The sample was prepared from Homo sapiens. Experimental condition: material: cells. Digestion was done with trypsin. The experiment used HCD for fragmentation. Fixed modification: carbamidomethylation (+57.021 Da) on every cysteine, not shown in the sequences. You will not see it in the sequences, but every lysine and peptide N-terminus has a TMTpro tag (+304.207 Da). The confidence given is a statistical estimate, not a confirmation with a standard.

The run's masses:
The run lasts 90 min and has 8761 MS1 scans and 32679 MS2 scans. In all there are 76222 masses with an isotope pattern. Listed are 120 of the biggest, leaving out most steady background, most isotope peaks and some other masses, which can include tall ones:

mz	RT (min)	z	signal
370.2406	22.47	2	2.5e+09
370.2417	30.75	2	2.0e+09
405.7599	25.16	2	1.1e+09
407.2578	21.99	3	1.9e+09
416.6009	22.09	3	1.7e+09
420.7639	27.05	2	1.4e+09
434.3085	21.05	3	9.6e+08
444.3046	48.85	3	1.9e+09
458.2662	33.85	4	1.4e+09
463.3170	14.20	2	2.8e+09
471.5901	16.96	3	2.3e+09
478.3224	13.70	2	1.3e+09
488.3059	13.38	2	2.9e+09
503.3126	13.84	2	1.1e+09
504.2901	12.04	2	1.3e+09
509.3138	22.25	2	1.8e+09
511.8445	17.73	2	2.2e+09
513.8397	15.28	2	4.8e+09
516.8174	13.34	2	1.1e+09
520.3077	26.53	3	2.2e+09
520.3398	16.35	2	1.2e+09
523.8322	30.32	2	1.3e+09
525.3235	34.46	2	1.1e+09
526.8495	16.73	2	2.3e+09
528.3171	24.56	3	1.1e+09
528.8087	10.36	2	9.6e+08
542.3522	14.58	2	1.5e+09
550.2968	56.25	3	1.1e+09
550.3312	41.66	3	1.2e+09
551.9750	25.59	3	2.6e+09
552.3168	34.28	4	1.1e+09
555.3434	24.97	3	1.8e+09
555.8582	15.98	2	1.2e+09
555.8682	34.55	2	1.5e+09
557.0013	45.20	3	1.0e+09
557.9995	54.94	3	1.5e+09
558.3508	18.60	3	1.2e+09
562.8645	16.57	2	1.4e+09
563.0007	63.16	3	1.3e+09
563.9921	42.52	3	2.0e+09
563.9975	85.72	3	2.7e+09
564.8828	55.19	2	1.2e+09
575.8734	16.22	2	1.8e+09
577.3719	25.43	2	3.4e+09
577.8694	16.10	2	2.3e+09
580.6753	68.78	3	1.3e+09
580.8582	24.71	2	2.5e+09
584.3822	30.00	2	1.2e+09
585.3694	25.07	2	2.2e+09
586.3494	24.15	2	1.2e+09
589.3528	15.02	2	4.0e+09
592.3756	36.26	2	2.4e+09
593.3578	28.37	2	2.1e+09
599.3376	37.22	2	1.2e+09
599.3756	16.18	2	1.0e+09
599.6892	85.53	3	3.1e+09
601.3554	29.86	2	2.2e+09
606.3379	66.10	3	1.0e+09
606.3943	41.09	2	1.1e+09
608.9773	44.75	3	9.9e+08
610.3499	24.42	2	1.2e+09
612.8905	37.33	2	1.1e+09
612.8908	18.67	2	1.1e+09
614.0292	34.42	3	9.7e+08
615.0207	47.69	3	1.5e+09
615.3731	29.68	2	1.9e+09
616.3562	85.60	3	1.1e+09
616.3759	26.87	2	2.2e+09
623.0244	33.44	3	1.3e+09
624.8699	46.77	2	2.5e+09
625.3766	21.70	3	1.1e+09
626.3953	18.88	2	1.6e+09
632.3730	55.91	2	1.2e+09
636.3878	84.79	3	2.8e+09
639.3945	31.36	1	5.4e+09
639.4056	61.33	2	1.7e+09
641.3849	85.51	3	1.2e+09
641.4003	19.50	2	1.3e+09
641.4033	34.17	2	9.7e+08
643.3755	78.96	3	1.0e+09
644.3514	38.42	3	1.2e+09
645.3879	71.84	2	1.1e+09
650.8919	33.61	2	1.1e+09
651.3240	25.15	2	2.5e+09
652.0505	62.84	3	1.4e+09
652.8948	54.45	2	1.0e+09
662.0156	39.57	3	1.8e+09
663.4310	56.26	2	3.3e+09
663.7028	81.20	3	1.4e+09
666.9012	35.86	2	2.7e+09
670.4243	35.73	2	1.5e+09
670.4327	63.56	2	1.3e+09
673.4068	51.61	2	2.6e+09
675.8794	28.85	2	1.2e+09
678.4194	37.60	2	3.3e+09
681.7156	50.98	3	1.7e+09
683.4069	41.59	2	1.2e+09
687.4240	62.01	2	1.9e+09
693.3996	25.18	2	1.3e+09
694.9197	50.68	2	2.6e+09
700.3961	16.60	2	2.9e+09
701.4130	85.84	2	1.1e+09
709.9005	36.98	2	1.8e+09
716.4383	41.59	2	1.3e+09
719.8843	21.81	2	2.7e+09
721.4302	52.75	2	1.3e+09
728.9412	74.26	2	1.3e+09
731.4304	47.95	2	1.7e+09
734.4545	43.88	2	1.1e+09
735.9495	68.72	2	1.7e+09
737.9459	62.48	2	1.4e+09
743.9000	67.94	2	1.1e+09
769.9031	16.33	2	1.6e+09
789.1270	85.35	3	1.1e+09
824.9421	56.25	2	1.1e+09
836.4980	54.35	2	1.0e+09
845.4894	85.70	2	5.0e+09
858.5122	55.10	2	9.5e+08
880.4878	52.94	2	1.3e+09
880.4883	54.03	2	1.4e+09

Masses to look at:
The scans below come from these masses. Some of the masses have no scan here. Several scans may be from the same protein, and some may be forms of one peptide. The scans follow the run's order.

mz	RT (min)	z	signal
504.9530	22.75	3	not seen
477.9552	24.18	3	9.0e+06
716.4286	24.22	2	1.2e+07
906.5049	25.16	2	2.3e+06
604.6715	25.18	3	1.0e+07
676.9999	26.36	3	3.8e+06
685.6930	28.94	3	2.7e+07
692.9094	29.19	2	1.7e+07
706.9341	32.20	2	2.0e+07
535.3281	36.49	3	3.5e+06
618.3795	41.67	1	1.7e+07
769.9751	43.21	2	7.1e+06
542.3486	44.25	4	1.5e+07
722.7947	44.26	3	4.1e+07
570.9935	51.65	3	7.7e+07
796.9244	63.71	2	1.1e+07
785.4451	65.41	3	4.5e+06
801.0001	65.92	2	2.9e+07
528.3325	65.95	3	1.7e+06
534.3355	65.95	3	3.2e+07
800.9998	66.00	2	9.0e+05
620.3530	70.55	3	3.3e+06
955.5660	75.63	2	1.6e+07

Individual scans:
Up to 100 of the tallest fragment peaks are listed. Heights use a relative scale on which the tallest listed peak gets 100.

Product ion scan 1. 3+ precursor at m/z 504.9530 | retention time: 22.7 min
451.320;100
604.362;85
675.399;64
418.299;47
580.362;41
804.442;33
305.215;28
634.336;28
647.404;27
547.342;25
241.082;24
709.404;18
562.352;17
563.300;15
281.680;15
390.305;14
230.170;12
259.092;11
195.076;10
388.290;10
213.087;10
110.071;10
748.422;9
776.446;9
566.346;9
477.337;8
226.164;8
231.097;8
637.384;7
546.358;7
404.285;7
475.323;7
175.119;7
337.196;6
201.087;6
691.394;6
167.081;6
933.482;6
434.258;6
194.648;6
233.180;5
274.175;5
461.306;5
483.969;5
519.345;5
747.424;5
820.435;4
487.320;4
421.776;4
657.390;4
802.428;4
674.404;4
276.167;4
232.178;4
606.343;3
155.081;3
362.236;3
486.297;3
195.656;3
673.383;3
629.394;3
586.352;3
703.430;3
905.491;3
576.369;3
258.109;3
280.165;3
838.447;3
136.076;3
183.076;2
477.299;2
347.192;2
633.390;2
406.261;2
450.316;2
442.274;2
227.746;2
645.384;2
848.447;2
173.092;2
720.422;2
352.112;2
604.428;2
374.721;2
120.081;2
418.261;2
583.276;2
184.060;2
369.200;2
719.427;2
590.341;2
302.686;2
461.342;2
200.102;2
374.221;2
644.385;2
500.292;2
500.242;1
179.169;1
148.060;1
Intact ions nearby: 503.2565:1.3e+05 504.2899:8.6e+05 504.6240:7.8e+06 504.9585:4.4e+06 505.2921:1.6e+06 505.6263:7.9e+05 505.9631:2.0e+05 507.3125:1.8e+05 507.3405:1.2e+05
Fragment ions:
m/z 451.320: y1
m/z 604.362: b3
m/z 675.399: b4
m/z 418.299: b1
m/z 580.362: y2
m/z 804.442: b5
m/z 305.215: whole tag
m/z 647.404: a4
m/z 547.342: b2
m/z 241.082: EE-H2O internal
m/z 709.404: y3
m/z 562.352: y2-H2O
m/z 281.680: y2-H2O 2+
m/z 390.305: a1
m/z 259.092: EE internal
m/z 776.446: a5
m/z 226.164: y1 2+
m/z 231.097: EE-CO internal
m/z 201.087: AE internal
m/z 691.394: y3-H2O
m/z 933.482: b6
m/z 519.345: a2
m/z 820.435: y4-H2O
m/z 657.390: b4-H2O
m/z 586.352: b3-H2O
m/z 905.491: a6
m/z 576.369: a3
m/z 258.109: EGA internal
m/z 838.447: y4
m/z 183.076: AE-H2O internal
m/z 173.092: AE-CO internal
Assignment: LEGAEEEK
Probability: 0.99
Protein: SWI/SNF complex subunit SMARCC1 (SMARCC1, Q92922)

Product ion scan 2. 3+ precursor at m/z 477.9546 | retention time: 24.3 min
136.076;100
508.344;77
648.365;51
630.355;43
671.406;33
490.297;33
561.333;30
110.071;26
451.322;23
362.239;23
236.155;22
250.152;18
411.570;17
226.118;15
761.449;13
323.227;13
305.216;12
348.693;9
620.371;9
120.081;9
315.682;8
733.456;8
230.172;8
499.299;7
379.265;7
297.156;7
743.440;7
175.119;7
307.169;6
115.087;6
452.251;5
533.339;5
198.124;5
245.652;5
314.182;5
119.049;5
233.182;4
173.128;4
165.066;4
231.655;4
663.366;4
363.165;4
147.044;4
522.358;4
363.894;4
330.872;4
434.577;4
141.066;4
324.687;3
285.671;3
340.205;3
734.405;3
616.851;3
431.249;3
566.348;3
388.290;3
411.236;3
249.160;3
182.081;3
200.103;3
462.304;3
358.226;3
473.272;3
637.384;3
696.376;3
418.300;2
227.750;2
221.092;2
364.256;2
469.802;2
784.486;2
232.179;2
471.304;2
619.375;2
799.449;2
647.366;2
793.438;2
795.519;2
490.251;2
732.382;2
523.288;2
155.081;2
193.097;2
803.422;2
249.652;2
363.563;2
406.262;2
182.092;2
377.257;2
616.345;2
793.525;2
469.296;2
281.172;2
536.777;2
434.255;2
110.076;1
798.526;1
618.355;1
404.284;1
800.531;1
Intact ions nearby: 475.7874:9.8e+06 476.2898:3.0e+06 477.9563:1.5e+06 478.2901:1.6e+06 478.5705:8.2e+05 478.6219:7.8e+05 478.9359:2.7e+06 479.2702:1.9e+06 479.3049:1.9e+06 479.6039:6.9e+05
Fragment ions:
m/z 136.076: imm(Y)
m/z 508.344: y2
m/z 648.365: b4
m/z 630.355: b4-H2O
m/z 671.406: y3
m/z 490.297: b2
m/z 561.333: b3
m/z 451.322: y1
m/z 362.239: b1
m/z 761.449: b5
m/z 305.216: whole tag
m/z 620.371: a4
m/z 733.456: a5
m/z 743.440: b5-H2O
m/z 533.339: a3
m/z 200.103: QA internal
m/z 462.304: a2
m/z 473.272: b2-NH3
m/z 221.092: YG internal
m/z 784.486: y4
m/z 193.097: YG-CO internal
Assignment: GQASLYGK
Probability: 0.99
Protein: SWI/SNF complex subunit SMARCC1 (SMARCC1, Q92922)

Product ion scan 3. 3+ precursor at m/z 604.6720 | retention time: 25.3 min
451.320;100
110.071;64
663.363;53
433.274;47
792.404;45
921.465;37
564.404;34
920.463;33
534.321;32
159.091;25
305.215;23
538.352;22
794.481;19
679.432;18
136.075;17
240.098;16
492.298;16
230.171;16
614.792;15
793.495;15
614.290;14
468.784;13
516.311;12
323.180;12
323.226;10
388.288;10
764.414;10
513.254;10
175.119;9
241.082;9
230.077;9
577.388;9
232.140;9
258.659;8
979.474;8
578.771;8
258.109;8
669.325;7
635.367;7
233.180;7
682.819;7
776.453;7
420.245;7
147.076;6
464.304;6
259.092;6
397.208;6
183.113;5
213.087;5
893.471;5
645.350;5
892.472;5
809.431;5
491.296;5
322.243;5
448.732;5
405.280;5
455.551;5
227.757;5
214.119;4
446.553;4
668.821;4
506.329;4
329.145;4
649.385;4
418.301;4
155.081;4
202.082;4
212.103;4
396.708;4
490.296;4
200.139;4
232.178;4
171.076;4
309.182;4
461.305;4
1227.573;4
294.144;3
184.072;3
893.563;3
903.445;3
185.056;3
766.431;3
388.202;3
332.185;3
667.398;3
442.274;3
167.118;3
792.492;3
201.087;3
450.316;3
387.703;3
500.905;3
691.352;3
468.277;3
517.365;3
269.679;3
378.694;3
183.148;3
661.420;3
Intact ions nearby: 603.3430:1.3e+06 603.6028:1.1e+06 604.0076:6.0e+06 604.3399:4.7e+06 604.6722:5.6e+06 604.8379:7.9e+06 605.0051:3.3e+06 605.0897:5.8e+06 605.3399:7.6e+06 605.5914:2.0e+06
Fragment ions:
m/z 451.320: y1
m/z 663.363: b3
m/z 433.274: b1
m/z 792.404: b4
m/z 921.465: b5 13C
m/z 564.404: y2
m/z 920.463: b5
m/z 534.321: b2
m/z 305.215: whole tag
m/z 679.432: y3
m/z 516.311: b2-H2O
m/z 764.414: a4
m/z 635.367: a3
m/z 776.453: y4-NH3
m/z 893.471: a5 13C
m/z 645.350: b3-H2O
m/z 892.472: a5
m/z 405.280: a1
m/z 506.329: a2
m/z 329.145: VND internal
m/z 903.445: b5-NH3
m/z 661.420: y3-H2O
Assignment: QTEEQVNDLK
Probability: 0.99
Protein: Nucleoprotein TPR (TPR, P12270)

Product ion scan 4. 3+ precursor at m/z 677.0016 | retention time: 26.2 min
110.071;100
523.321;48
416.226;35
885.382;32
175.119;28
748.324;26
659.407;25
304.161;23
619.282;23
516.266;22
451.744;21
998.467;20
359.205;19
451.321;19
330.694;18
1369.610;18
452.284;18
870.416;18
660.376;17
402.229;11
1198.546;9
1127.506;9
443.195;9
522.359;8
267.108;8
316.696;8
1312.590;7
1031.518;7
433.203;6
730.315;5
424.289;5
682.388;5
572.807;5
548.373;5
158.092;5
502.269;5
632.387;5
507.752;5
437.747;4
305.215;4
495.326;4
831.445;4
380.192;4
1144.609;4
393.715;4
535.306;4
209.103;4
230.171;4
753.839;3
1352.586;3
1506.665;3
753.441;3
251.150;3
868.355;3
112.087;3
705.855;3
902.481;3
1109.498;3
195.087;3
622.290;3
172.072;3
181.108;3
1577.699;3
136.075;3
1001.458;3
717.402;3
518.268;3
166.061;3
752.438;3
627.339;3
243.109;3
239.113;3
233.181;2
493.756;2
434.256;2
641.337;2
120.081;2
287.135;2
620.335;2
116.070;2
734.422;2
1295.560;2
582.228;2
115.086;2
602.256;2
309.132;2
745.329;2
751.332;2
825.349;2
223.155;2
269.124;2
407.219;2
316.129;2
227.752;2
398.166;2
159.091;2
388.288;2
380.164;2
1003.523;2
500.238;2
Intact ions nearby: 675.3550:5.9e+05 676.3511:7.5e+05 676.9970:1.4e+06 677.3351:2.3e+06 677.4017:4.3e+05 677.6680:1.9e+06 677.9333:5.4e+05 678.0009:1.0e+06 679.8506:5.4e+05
Fragment ions:
m/z 110.071: imm(H)
m/z 523.321: b2
m/z 416.226: b5 2+
m/z 885.382: y6
m/z 175.119: y1
m/z 748.324: y5
m/z 304.161: y2
m/z 619.282: y4
m/z 516.266: b7 2+
m/z 451.744: b6 2+
m/z 998.467: y7
m/z 359.205: b4 2+
m/z 330.694: b3 2+
m/z 1369.610: y11
m/z 452.284: b1
m/z 660.376: b3
m/z 1198.546: y9
m/z 1127.506: y8
m/z 443.195: y6 2+
m/z 267.108: HE internal
m/z 1312.590: y10
m/z 1031.518: b7
m/z 433.203: y3
m/z 730.315: y5-H2O
m/z 424.289: a1
m/z 572.807: b8 2+
m/z 158.092: y1-NH3
m/z 632.387: a3
m/z 507.752: b7-NH3 2+
m/z 305.215: whole tag
m/z 495.326: a2
m/z 831.445: b5
m/z 380.192: ELH internal
m/z 1144.609: b8
m/z 209.103: AH internal
m/z 753.839: y12 2+
m/z 1352.586: y11-NH3
m/z 1506.665: y12
m/z 251.150: LH internal
m/z 868.355: y6-NH3
m/z 112.087: imm(R-NH3)
m/z 705.855: b10 2+
m/z 902.481: b6
m/z 1109.498: y8-H2O
m/z 195.087: HG internal
m/z 172.072: GN internal
m/z 181.108: AH-CO internal
m/z 1577.699: y13
m/z 717.402: b4
m/z 243.109: GNA internal
m/z 239.113: HE-CO internal
m/z 641.337: b9 2+
m/z 120.081: imm(F)
m/z 287.135: y2-NH3
m/z 1295.560: y10-NH3
m/z 582.228: HEWE internal
m/z 602.256: y4-NH3
m/z 309.132: HGN internal
m/z 745.329: y12-NH3 2+
m/z 223.155: LH-CO internal
m/z 407.219: b5-H2O 2+
m/z 316.129: EW internal
m/z 159.091: imm(W)
m/z 1003.523: a7
Assignment: FAHGNAELHEWEER
Probability: 0.99
Protein: Zinc finger CCCH domain-containing protein 7A (ZC3H7A, Q8IWR0)

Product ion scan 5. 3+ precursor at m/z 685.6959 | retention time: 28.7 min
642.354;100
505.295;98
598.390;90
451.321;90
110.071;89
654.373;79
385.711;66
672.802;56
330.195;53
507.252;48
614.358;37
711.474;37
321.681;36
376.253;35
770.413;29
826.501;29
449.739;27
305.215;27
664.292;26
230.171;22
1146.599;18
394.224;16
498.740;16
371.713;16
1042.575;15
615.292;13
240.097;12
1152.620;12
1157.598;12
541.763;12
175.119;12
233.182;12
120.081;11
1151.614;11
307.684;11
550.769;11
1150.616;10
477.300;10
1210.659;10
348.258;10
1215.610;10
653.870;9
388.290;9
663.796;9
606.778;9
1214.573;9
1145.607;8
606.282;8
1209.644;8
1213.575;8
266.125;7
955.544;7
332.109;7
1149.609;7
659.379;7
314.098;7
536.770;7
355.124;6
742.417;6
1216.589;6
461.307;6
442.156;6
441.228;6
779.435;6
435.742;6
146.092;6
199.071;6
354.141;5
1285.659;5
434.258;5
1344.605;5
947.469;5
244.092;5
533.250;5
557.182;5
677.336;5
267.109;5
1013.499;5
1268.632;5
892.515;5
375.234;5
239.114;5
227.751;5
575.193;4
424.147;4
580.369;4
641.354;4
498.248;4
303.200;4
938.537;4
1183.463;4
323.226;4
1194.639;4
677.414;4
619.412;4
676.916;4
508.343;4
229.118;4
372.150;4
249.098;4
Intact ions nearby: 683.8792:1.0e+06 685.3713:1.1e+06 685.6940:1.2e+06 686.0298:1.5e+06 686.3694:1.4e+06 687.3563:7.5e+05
Fragment ions:
m/z 642.354: b3
m/z 505.295: b2
m/z 598.390: y2
m/z 451.321: y1
m/z 110.071: imm(H)
m/z 385.711: b4 2+
m/z 672.802: b9 2+
m/z 507.252: b6 2+
m/z 614.358: a3
m/z 711.474: y3
m/z 321.681: b3 2+
m/z 376.253: b1
m/z 770.413: b4
m/z 826.501: y4
m/z 449.739: b5 2+
m/z 305.215: whole tag
m/z 664.292: b9-NH3 2+
m/z 498.740: b6-NH3 2+
m/z 1042.575: y6
m/z 615.292: b8 2+
m/z 1157.598: y7
m/z 541.763: b7-H2O 2+
m/z 120.081: imm(F)
m/z 550.769: b7 2+
m/z 477.300: a2
m/z 348.258: a1
m/z 663.796: b9-H2O 2+
m/z 606.778: b8-NH3 2+
m/z 606.282: b8-H2O 2+
m/z 266.125: HQ internal
m/z 955.544: y5
m/z 332.109: DSE internal
m/z 314.098: DSE-H2O internal
m/z 742.417: a4
m/z 441.228: b5-NH3 2+
m/z 1285.659: y8
m/z 1344.605: b9
m/z 244.092: QD internal
m/z 267.109: EH internal
m/z 1013.499: b6
m/z 1268.632: y8-NH3
m/z 239.114: EH-CO internal
m/z 498.248: b6-H2O 2+
m/z 229.118: DL internal
m/z 372.150: QQD internal
m/z 249.098: EH-H2O internal
Assignment: AEHQQDSEDLFK
Probability: 0.99
Protein: SUN domain-containing protein 2 (SUN2, Q9UH99)

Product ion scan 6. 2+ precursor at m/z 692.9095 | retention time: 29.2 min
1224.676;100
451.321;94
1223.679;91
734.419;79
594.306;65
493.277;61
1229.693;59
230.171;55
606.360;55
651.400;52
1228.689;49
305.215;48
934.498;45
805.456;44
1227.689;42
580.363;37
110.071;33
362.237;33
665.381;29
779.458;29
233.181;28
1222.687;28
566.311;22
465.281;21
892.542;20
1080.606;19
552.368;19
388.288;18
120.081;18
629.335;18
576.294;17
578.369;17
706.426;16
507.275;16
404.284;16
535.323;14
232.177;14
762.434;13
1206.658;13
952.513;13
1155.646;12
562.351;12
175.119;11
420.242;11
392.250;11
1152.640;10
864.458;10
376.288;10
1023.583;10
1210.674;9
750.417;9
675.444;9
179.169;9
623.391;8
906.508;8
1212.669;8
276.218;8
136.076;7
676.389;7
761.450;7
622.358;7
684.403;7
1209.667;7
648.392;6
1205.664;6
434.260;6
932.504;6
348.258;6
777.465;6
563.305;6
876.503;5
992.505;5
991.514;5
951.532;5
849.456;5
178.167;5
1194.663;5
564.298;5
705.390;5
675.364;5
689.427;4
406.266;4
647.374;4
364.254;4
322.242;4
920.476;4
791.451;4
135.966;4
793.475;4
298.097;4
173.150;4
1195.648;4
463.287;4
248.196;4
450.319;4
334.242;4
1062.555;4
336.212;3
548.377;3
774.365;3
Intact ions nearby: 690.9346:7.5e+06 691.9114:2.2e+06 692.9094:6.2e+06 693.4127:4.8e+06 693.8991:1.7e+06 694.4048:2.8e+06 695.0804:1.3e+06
Fragment ions:
m/z 451.321: y1
m/z 734.419: b4
m/z 493.277: b2
m/z 606.360: b3
m/z 651.400: y3
m/z 305.215: whole tag
m/z 934.498: b6
m/z 805.456: b5
m/z 580.363: y2
m/z 362.237: b1
m/z 779.458: y4
m/z 465.281: a2
m/z 892.542: y5
m/z 578.369: a3
m/z 706.426: a4
m/z 762.434: y4-NH3
m/z 562.351: y2-H2O
m/z 1023.583: y6
m/z 906.508: a6
m/z 761.450: y4-H2O
m/z 684.403: parent-NH3 2+
m/z 777.465: a5
m/z 334.242: a1
Assignment: GMLQAEK
Probability: 0.99
Protein: Nucleoprotein TPR (TPR, P12270) (or a close relative)

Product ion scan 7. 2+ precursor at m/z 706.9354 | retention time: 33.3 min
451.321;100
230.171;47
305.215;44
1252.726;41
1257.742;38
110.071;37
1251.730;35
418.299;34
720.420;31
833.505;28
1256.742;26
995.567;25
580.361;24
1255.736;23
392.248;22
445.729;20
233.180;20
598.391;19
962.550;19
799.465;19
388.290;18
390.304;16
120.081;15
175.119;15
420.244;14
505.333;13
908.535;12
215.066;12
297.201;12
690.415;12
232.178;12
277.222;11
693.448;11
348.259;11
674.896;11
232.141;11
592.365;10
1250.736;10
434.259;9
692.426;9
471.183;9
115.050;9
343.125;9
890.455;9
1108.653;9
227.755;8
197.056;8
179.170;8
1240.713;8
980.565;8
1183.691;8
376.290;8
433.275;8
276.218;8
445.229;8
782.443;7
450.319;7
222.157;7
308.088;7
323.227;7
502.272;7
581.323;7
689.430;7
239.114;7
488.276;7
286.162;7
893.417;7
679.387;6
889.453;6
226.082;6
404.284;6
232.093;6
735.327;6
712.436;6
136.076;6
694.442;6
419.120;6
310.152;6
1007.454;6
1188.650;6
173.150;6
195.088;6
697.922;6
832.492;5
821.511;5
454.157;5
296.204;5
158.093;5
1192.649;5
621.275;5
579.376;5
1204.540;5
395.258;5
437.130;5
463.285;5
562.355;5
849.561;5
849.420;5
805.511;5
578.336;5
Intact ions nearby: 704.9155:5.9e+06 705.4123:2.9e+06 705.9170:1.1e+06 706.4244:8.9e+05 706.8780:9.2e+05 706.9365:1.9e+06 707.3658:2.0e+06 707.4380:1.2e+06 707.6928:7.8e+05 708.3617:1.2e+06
Fragment ions:
m/z 451.321: y1
m/z 305.215: whole tag
m/z 418.299: b1
m/z 720.420: b4
m/z 833.505: b5
m/z 995.567: y6
m/z 580.361: y2
m/z 962.550: b6
m/z 390.304: a1
m/z 505.333: b2
m/z 908.535: y5
m/z 693.448: y3
m/z 592.365: b3
m/z 692.426: a4
m/z 697.922: parent-H2O 2+
m/z 821.511: y4
m/z 562.355: y2-H2O
m/z 805.511: a5
Assignment: LSSQIEK
Probability: 0.99
Protein: Nucleoprotein TPR (TPR, P12270)

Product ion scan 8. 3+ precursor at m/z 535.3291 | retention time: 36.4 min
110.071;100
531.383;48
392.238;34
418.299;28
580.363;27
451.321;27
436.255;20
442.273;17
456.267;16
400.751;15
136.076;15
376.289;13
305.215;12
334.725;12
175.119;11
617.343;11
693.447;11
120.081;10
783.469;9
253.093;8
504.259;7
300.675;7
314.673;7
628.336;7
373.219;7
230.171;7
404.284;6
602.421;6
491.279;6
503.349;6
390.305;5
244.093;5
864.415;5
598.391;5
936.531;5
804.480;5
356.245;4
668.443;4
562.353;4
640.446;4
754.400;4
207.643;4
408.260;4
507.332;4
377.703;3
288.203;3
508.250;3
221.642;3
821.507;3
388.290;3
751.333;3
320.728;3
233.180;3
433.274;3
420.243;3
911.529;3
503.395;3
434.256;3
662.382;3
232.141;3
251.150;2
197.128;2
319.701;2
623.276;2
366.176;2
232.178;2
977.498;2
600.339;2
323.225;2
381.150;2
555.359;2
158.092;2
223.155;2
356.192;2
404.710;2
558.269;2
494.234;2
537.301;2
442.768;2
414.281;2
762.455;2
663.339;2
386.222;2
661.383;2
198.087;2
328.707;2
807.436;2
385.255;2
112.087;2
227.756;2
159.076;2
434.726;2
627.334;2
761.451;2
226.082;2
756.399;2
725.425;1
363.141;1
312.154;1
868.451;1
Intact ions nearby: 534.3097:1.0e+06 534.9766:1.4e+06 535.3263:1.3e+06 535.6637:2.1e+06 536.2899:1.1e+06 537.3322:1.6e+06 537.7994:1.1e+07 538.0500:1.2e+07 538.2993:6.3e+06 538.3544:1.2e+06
Fragment ions:
m/z 110.071: imm(H)
m/z 531.383: b2
m/z 392.238: b4 2+
m/z 418.299: b1
m/z 580.363: y2
m/z 451.321: y1
m/z 456.267: b5 2+
m/z 305.215: whole tag
m/z 334.725: b3 2+
m/z 693.447: y3
m/z 783.469: b4
m/z 253.093: HD internal
m/z 390.305: a1
m/z 244.093: DQ internal
m/z 936.531: y5
m/z 804.480: y4-NH3
m/z 668.443: b3
m/z 562.353: y2-H2O
m/z 640.446: a3
m/z 821.507: y4
m/z 911.529: b5
m/z 251.150: LH internal
m/z 366.176: LHD internal
m/z 381.150: HDQ internal
m/z 223.155: LH-CO internal
m/z 494.234: LHDQ internal
m/z 537.301: y6 2+
Assignment: LLHDQIEK
Probability: 0.99
Protein: Nucleoprotein TPR (TPR, P12270)

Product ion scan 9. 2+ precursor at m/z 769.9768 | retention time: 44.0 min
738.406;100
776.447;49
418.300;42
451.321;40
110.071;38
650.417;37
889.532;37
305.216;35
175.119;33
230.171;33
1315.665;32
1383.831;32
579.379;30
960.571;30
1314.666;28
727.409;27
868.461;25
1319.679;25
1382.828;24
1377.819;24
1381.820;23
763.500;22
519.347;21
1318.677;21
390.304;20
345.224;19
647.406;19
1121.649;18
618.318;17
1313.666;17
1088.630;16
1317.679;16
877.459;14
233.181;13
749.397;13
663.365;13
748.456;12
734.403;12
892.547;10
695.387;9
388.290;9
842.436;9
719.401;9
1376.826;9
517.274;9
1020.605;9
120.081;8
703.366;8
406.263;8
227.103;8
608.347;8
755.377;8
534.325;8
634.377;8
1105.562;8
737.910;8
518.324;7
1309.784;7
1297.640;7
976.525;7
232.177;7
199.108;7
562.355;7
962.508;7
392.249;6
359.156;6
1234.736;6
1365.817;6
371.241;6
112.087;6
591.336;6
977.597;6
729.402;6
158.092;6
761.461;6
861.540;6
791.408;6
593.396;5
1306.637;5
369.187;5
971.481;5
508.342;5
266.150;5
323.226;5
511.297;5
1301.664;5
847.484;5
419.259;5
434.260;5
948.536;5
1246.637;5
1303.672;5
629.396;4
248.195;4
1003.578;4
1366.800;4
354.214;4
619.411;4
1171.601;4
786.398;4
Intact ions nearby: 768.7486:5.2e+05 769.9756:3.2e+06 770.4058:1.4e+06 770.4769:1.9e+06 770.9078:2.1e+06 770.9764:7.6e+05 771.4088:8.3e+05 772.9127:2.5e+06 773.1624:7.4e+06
Fragment ions:
m/z 776.447: b4
m/z 418.300: b1
m/z 451.321: y1
m/z 650.417: y3
m/z 889.532: b5
m/z 305.216: whole tag
m/z 579.379: y2
m/z 960.571: b6
m/z 763.500: y4
m/z 519.347: b2
m/z 390.304: a1
m/z 647.406: b3
m/z 1121.649: y7
m/z 1088.630: b7
m/z 748.456: a4
m/z 892.547: y5
m/z 1020.605: y6
m/z 562.355: y2-NH3
m/z 359.156: TQE internal
m/z 761.461: parent-NH3 2+
m/z 861.540: a5
m/z 629.396: b3-H2O
m/z 1003.578: y6-NH3
m/z 619.411: a3
Assignment: LTQELAQK
Probability: 0.99
Protein: Zinc finger CCCH domain-containing protein 7A (ZC3H7A, Q8IWR0)

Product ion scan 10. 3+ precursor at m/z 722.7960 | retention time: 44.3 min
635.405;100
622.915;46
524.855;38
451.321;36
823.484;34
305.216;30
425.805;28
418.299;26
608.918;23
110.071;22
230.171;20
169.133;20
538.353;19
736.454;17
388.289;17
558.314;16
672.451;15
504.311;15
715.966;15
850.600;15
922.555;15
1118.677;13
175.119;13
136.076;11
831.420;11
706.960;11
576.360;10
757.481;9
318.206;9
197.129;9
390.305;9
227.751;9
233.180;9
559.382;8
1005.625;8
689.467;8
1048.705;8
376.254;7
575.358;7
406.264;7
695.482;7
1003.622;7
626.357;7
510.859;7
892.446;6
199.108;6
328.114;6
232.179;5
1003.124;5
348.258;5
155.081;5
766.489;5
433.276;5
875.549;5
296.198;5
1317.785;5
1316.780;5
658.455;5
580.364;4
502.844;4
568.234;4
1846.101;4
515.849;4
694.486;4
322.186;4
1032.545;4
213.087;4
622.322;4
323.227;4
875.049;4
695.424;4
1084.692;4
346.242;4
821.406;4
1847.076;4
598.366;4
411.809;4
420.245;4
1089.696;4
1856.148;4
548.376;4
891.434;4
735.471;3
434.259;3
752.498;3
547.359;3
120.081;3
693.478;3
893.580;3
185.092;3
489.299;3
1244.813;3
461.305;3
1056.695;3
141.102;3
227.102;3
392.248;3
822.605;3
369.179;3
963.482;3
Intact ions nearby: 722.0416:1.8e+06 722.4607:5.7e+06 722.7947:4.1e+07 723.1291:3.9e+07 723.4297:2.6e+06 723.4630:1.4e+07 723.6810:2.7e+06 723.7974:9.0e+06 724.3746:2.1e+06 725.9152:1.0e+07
Fragment ions:
m/z 635.405: y3
m/z 622.915: b6 2+
m/z 524.855: b4 2+
m/z 451.321: y1
m/z 823.484: y5
m/z 305.216: whole tag
m/z 425.805: b2 2+
m/z 418.299: b1
m/z 169.133: PV-CO internal
m/z 538.353: y2
m/z 736.454: y4
m/z 672.451: b7 2+
m/z 715.966: b8 2+
m/z 850.600: b2
m/z 922.555: y6
m/z 1118.677: y8
m/z 706.960: b8-H2O 2+
m/z 757.481: b9-H2O 2+
m/z 318.206: y3 2+
m/z 197.129: PV internal
m/z 390.305: a1
m/z 1048.705: b4
m/z 199.108: PT internal
m/z 766.489: b9 2+
m/z 875.549: y11 2+ 13C
m/z 296.198: PVV internal
m/z 1317.785: y10 13C
m/z 1316.780: y10
m/z 515.849: b4-H2O 2+
m/z 875.049: y11 2+
m/z 185.092: PS internal
m/z 1244.813: b6
m/z 822.605: a2
Assignment: IKPTPVVSTPSK
Probability: 0.99
Protein: Nucleoprotein TPR (TPR, P12270)

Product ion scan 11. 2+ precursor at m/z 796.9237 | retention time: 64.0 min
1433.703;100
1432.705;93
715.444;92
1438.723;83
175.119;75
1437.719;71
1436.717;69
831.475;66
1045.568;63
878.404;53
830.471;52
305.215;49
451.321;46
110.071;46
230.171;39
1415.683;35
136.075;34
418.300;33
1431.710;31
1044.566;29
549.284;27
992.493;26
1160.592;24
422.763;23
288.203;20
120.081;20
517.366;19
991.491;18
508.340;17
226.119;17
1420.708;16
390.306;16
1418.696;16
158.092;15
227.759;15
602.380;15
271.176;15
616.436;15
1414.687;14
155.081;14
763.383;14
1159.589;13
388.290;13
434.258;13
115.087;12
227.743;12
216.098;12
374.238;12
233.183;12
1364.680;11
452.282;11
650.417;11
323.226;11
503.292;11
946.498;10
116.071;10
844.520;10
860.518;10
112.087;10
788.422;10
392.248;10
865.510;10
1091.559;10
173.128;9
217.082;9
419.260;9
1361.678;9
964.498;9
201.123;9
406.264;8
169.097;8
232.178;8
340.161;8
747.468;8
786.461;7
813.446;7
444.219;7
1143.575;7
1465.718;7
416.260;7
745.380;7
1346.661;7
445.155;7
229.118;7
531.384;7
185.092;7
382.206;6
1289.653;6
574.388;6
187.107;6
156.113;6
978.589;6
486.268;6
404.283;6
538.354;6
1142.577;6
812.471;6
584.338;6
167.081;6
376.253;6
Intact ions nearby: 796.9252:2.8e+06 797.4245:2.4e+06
Fragment ions:
m/z 715.444: y6
m/z 175.119: y1
m/z 878.404: b5
m/z 830.471: y7
m/z 305.215: whole tag
m/z 1044.566: y9
m/z 549.284: b2
m/z 288.203: y2
m/z 991.491: b6
m/z 158.092: y1-NH3
m/z 271.176: y2-NH3
m/z 763.383: b4
m/z 1159.589: y10
m/z 434.258: b1
m/z 503.292: y4
m/z 112.087: imm(R-NH3)
m/z 406.264: a1
m/z 813.446: y7-NH3
m/z 1143.575: y10-NH3 13C
m/z 416.260: y3
m/z 445.155: DVDD internal
m/z 486.268: y4-NH3
m/z 1142.577: y10-NH3
Assignment: EDVDDLVSQLR
Probability: 0.99
Protein: Nucleoprotein TPR (TPR, P12270)

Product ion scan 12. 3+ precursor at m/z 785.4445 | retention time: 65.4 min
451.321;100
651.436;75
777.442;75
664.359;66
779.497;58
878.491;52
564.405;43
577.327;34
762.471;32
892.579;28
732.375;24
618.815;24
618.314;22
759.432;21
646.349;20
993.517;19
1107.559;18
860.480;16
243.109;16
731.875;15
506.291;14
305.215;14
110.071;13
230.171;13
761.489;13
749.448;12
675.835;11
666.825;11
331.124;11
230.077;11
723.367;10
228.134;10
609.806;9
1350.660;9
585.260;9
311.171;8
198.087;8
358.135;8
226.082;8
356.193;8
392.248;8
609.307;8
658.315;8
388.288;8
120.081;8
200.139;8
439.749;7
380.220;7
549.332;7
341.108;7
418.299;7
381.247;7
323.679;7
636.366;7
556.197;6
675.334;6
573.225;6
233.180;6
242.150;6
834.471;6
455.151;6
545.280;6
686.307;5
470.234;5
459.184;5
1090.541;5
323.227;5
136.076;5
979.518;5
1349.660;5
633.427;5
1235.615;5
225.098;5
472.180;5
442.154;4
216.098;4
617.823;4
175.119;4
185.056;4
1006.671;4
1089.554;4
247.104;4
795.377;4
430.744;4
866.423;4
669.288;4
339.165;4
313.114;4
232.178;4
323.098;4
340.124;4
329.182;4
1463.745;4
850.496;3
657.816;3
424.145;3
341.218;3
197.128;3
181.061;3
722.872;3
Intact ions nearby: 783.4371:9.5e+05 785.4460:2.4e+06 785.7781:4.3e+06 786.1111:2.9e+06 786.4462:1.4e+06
Fragment ions:
m/z 451.321: y1
m/z 651.436: y3
m/z 777.442: b5
m/z 664.359: b4
m/z 779.497: y4
m/z 878.491: b6
m/z 564.405: y2
m/z 577.327: b3
m/z 762.471: y4-NH3
m/z 892.579: y5
m/z 759.432: b5-H2O
m/z 646.349: b4-H2O
m/z 993.517: b7
m/z 1107.559: b8
m/z 860.480: b6-H2O
m/z 243.109: NQ internal
m/z 506.291: b2
m/z 305.215: whole tag
m/z 761.489: y4-H2O
m/z 749.448: a5
m/z 331.124: TN(+0.98)N internal
m/z 230.077: N(+0.98)N internal
m/z 228.134: NL internal
m/z 311.171: IQS-H2O internal
m/z 198.087: QS-H2O internal
m/z 358.135: N(+0.98)NQ internal
m/z 356.193: QNL internal
m/z 392.248: b1
m/z 200.139: NL-CO internal
m/z 549.332: a3
m/z 381.247: y4-H2O 2+
m/z 636.366: a4
m/z 242.150: IQ internal
m/z 470.234: NQNL internal
m/z 459.184: TN(+0.98)NQ internal
m/z 1090.541: b8-NH3
m/z 1349.660: b10
m/z 633.427: y3-H2O
m/z 1235.615: b9
m/z 472.180: N(+0.98)NQN internal
m/z 216.098: QS internal
m/z 1089.554: b8-H2O
m/z 313.114: TN(+0.98)N-H2O internal
m/z 329.182: IQS internal
m/z 850.496: a6
m/z 341.218: NLI internal
Assignment: SNASLTN(+0.98)NQNLIQSLK
Probability: 0.95
Close rivals: SNASLTNN(+0.98)QNLIQSLK - 0.05
The doubt is over which residue is modified.
Protein: Nucleoprotein TPR (TPR, P12270)

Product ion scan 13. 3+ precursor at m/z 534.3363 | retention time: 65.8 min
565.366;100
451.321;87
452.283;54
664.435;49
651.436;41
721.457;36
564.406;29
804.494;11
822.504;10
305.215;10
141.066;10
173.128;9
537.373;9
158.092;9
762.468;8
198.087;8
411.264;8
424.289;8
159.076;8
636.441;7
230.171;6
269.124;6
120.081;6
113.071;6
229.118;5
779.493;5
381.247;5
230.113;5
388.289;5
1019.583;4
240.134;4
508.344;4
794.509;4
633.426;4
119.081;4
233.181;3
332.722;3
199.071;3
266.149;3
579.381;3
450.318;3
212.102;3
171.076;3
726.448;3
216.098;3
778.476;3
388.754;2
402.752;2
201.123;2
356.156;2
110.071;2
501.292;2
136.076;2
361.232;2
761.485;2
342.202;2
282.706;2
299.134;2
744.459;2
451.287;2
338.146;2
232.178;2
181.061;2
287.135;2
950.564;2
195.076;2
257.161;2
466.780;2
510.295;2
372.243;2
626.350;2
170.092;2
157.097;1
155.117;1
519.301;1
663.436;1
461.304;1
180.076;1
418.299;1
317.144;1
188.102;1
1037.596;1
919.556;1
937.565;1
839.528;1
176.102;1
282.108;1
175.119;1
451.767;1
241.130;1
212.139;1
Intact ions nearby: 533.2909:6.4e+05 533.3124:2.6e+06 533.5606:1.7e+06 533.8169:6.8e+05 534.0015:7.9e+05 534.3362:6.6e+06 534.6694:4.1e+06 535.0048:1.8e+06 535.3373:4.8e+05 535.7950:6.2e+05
Fragment ions:
m/z 565.366: b2
m/z 451.321: y1
m/z 452.283: b1
m/z 664.435: b3
m/z 651.436: y3
m/z 721.457: b4
m/z 564.406: y2
m/z 804.494: b5-H2O
m/z 822.504: b5
m/z 305.215: whole tag
m/z 141.066: GT-H2O internal
m/z 173.128: SL-CO internal
m/z 537.373: a2
m/z 762.468: y4-NH3
m/z 198.087: QS-H2O internal
m/z 424.289: a1
m/z 159.076: GT internal
m/z 636.441: a3
m/z 269.124: GTQ-H2O internal
m/z 120.081: imm(F)
m/z 779.493: y4
m/z 381.247: y4-H2O 2+
m/z 230.113: TQ internal
m/z 1019.583: b7-H2O
m/z 794.509: a5
m/z 633.426: y3-H2O
m/z 212.102: TQ-H2O internal
m/z 216.098: QS internal
m/z 201.123: SL internal
m/z 761.485: y4-H2O
m/z 282.706: y2 2+
m/z 299.134: TQS-H2O internal
m/z 287.135: GTQ internal
m/z 950.564: b6
m/z 157.097: VG internal
m/z 317.144: TQS internal
m/z 188.102: QS-CO internal
m/z 1037.596: b7
m/z 919.556: y6-H2O
m/z 937.565: y6
Assignment: FLVGTQSLK
Probability: 0.99
Protein: EARP and GARP complex-interacting protein 1 (EIPR1, Q53HC9)

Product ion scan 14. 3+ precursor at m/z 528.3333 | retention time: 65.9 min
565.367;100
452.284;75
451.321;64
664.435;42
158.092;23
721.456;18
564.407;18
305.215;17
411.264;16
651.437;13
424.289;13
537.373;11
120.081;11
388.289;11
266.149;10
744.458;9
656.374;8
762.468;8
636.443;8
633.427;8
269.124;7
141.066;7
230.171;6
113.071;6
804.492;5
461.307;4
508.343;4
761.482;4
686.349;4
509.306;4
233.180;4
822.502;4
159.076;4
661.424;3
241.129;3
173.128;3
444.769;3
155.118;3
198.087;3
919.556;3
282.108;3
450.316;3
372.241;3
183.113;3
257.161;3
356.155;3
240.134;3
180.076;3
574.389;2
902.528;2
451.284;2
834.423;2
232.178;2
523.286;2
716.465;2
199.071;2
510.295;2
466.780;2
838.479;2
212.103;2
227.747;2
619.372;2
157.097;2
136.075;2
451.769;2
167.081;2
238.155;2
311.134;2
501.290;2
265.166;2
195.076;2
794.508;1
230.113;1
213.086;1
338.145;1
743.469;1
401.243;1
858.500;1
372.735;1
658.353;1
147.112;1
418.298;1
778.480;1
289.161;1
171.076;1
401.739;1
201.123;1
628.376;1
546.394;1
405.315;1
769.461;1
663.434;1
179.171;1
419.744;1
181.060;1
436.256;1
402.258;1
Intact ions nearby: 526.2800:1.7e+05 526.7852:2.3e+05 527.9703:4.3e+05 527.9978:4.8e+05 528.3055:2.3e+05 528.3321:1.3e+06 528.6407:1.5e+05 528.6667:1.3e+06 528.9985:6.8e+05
Against scan 13, the neutral mass is about 18.01 Da lighter. The peaks in common include scan 13's b1, b2, b3, b4, y1, y2 and y3. Moved by the same mass: that scan's b5 to 804.492, y6 to 919.556.
Fragment ions:
m/z 565.367: b2
m/z 452.284: b1
m/z 451.321: y1
m/z 664.435: b3
m/z 721.456: b4
m/z 564.407: y2
m/z 305.215: whole tag
m/z 651.437: y3
m/z 424.289: a1
m/z 537.373: a2
m/z 120.081: imm(F)
m/z 762.468: y4-NH3
m/z 636.443: a3
m/z 633.427: y3-H2O
m/z 269.124: GT(-18.01)Q internal
m/z 141.066: GT(-18.01) internal
m/z 113.071: GT(-18.01)-CO internal
m/z 804.492: b5
m/z 761.482: y4-H2O
m/z 173.128: SL-CO internal
m/z 919.556: y6
m/z 183.113: SL-H2O internal
m/z 356.155: GT(-18.01)QS internal
m/z 240.134: VGT(-18.01) internal
m/z 902.528: y6-NH3
m/z 212.103: T(-18.01)Q internal
m/z 157.097: VG internal
m/z 451.769: y6-NH3 2+
m/z 201.123: SL internal
m/z 546.394: y2-H2O
Assignment: FLVGT(-18.01)QSLK
Probability: 0.50
Close rivals: FLVGTQS(-18.01)LK - 0.10
The doubt is over which residue is modified.
Protein: EARP and GARP complex-interacting protein 1 (EIPR1, Q53HC9), if the peptide is right

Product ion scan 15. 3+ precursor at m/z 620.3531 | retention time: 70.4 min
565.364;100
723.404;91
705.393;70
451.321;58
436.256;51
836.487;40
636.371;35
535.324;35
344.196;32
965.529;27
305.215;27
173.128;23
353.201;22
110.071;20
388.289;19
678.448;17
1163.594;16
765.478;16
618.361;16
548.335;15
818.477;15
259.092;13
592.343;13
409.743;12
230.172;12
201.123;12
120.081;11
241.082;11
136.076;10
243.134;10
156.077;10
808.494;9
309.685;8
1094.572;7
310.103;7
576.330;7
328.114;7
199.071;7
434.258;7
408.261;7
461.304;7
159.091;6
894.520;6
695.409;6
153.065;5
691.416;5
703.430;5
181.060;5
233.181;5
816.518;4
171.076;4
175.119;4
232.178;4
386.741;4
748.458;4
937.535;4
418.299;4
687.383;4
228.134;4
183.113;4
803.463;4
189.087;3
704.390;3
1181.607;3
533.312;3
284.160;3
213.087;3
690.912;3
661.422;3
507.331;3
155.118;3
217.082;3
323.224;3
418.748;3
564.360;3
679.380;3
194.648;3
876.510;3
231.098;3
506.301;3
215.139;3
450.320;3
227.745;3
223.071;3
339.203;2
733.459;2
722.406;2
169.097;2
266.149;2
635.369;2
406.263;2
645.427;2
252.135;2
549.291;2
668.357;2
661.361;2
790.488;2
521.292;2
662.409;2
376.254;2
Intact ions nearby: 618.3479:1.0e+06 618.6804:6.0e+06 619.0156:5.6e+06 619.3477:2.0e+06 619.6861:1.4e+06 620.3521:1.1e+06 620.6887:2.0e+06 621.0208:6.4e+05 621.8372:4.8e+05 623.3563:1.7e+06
Fragment ions:
m/z 565.364: y2
m/z 723.404: b4
m/z 705.393: b4-H2O
m/z 451.321: y1
m/z 436.256: b1
m/z 836.487: b5
m/z 636.371: b3
m/z 535.324: b2
m/z 965.529: b6
m/z 305.215: whole tag
m/z 173.128: VT-CO internal
m/z 678.448: y3
m/z 1163.594: b8-H2O
m/z 765.478: y4
m/z 618.361: b3-H2O
m/z 548.335: y2-NH3
m/z 818.477: b5-H2O
m/z 259.092: EE internal
m/z 201.123: VT internal
m/z 241.082: EE-H2O internal
m/z 243.134: LE internal
m/z 808.494: a5
m/z 1094.572: b7
m/z 199.071: ES-H2O internal
m/z 408.261: a1
m/z 894.520: y5
m/z 695.409: a4
m/z 171.076: TS-H2O internal
m/z 748.458: y4-NH3
m/z 937.535: a6
m/z 228.134: LN internal
m/z 183.113: VT-H2O internal
m/z 189.087: TS internal
m/z 1181.607: b8
m/z 661.422: y3-NH3
m/z 507.331: a2
m/z 217.082: ES internal
m/z 876.510: y5-H2O
m/z 231.098: EE-CO internal
m/z 215.139: LE-CO internal
Assignment: MVTSLEESLNK
Probability: 0.99
Protein: Nucleoprotein TPR (TPR, P12270)

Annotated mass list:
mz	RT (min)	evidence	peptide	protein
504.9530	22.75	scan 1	LEGAEEEK	SMARCC1
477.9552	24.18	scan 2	GQASLYGK	SMARCC1
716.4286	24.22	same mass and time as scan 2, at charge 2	GQASLYGK	SMARCC1
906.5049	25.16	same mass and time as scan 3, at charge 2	QTEEQVNDLK	TPR
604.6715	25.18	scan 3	QTEEQVNDLK	TPR
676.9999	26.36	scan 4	FAHGNAELHEWEER	ZC3H7A
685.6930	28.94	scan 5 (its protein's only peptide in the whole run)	AEHQQDSEDLFK	SUN2 (rests on one peptide)
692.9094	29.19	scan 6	GMLQAEK	TPR (or a close relative)
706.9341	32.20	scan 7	LSSQIEK	TPR
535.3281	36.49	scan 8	LLHDQIEK	TPR
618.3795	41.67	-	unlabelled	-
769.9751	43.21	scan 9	LTQELAQK	ZC3H7A
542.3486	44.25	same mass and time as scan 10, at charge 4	IKPTPVVSTPSK	TPR
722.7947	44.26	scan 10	IKPTPVVSTPSK	TPR
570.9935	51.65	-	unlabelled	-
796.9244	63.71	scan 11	EDVDDLVSQLR	TPR
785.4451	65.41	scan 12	SNASLTN(+0.98)NQNLIQSLK (site uncertain)	TPR
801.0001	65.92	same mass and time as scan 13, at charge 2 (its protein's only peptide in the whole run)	FLVGTQSLK	EIPR1 (rests on one peptide)
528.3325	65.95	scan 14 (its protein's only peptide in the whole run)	FLVGT(-18.01)QSLK (uncertain)	EIPR1, if the peptide is right (rests on one peptide)
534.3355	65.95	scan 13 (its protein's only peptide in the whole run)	FLVGTQSLK	EIPR1 (rests on one peptide)
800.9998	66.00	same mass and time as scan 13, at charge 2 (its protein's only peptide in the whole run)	FLVGTQSLK	EIPR1 (rests on one peptide)
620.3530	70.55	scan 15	MVTSLEESLNK	TPR
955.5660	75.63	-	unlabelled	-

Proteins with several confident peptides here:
- Scans 1 and 2: 2 peptides of SWI/SNF complex subunit SMARCC1 (SMARCC1, Q92922). These scans cover residues 347-354 and 773-780 of its 1105 residues.
- Scans 3, 6, 7, 8, 10, 11, 12 and 15: 8 peptides of Nucleoprotein TPR (TPR, P12270). These scans cover residues 837-843, 932-952, 968-978, 1158-1165, 1319-1325, 1385-1400 and 1669-1680 of its 2363 residues. 1 of the peptides could also come from a close relative.
- Scans 4 and 9: 2 peptides of Zinc finger CCCH domain-containing protein 7A (ZC3H7A, Q8IWR0). These scans cover residues 162-169 and 923-936 of its 971 residues.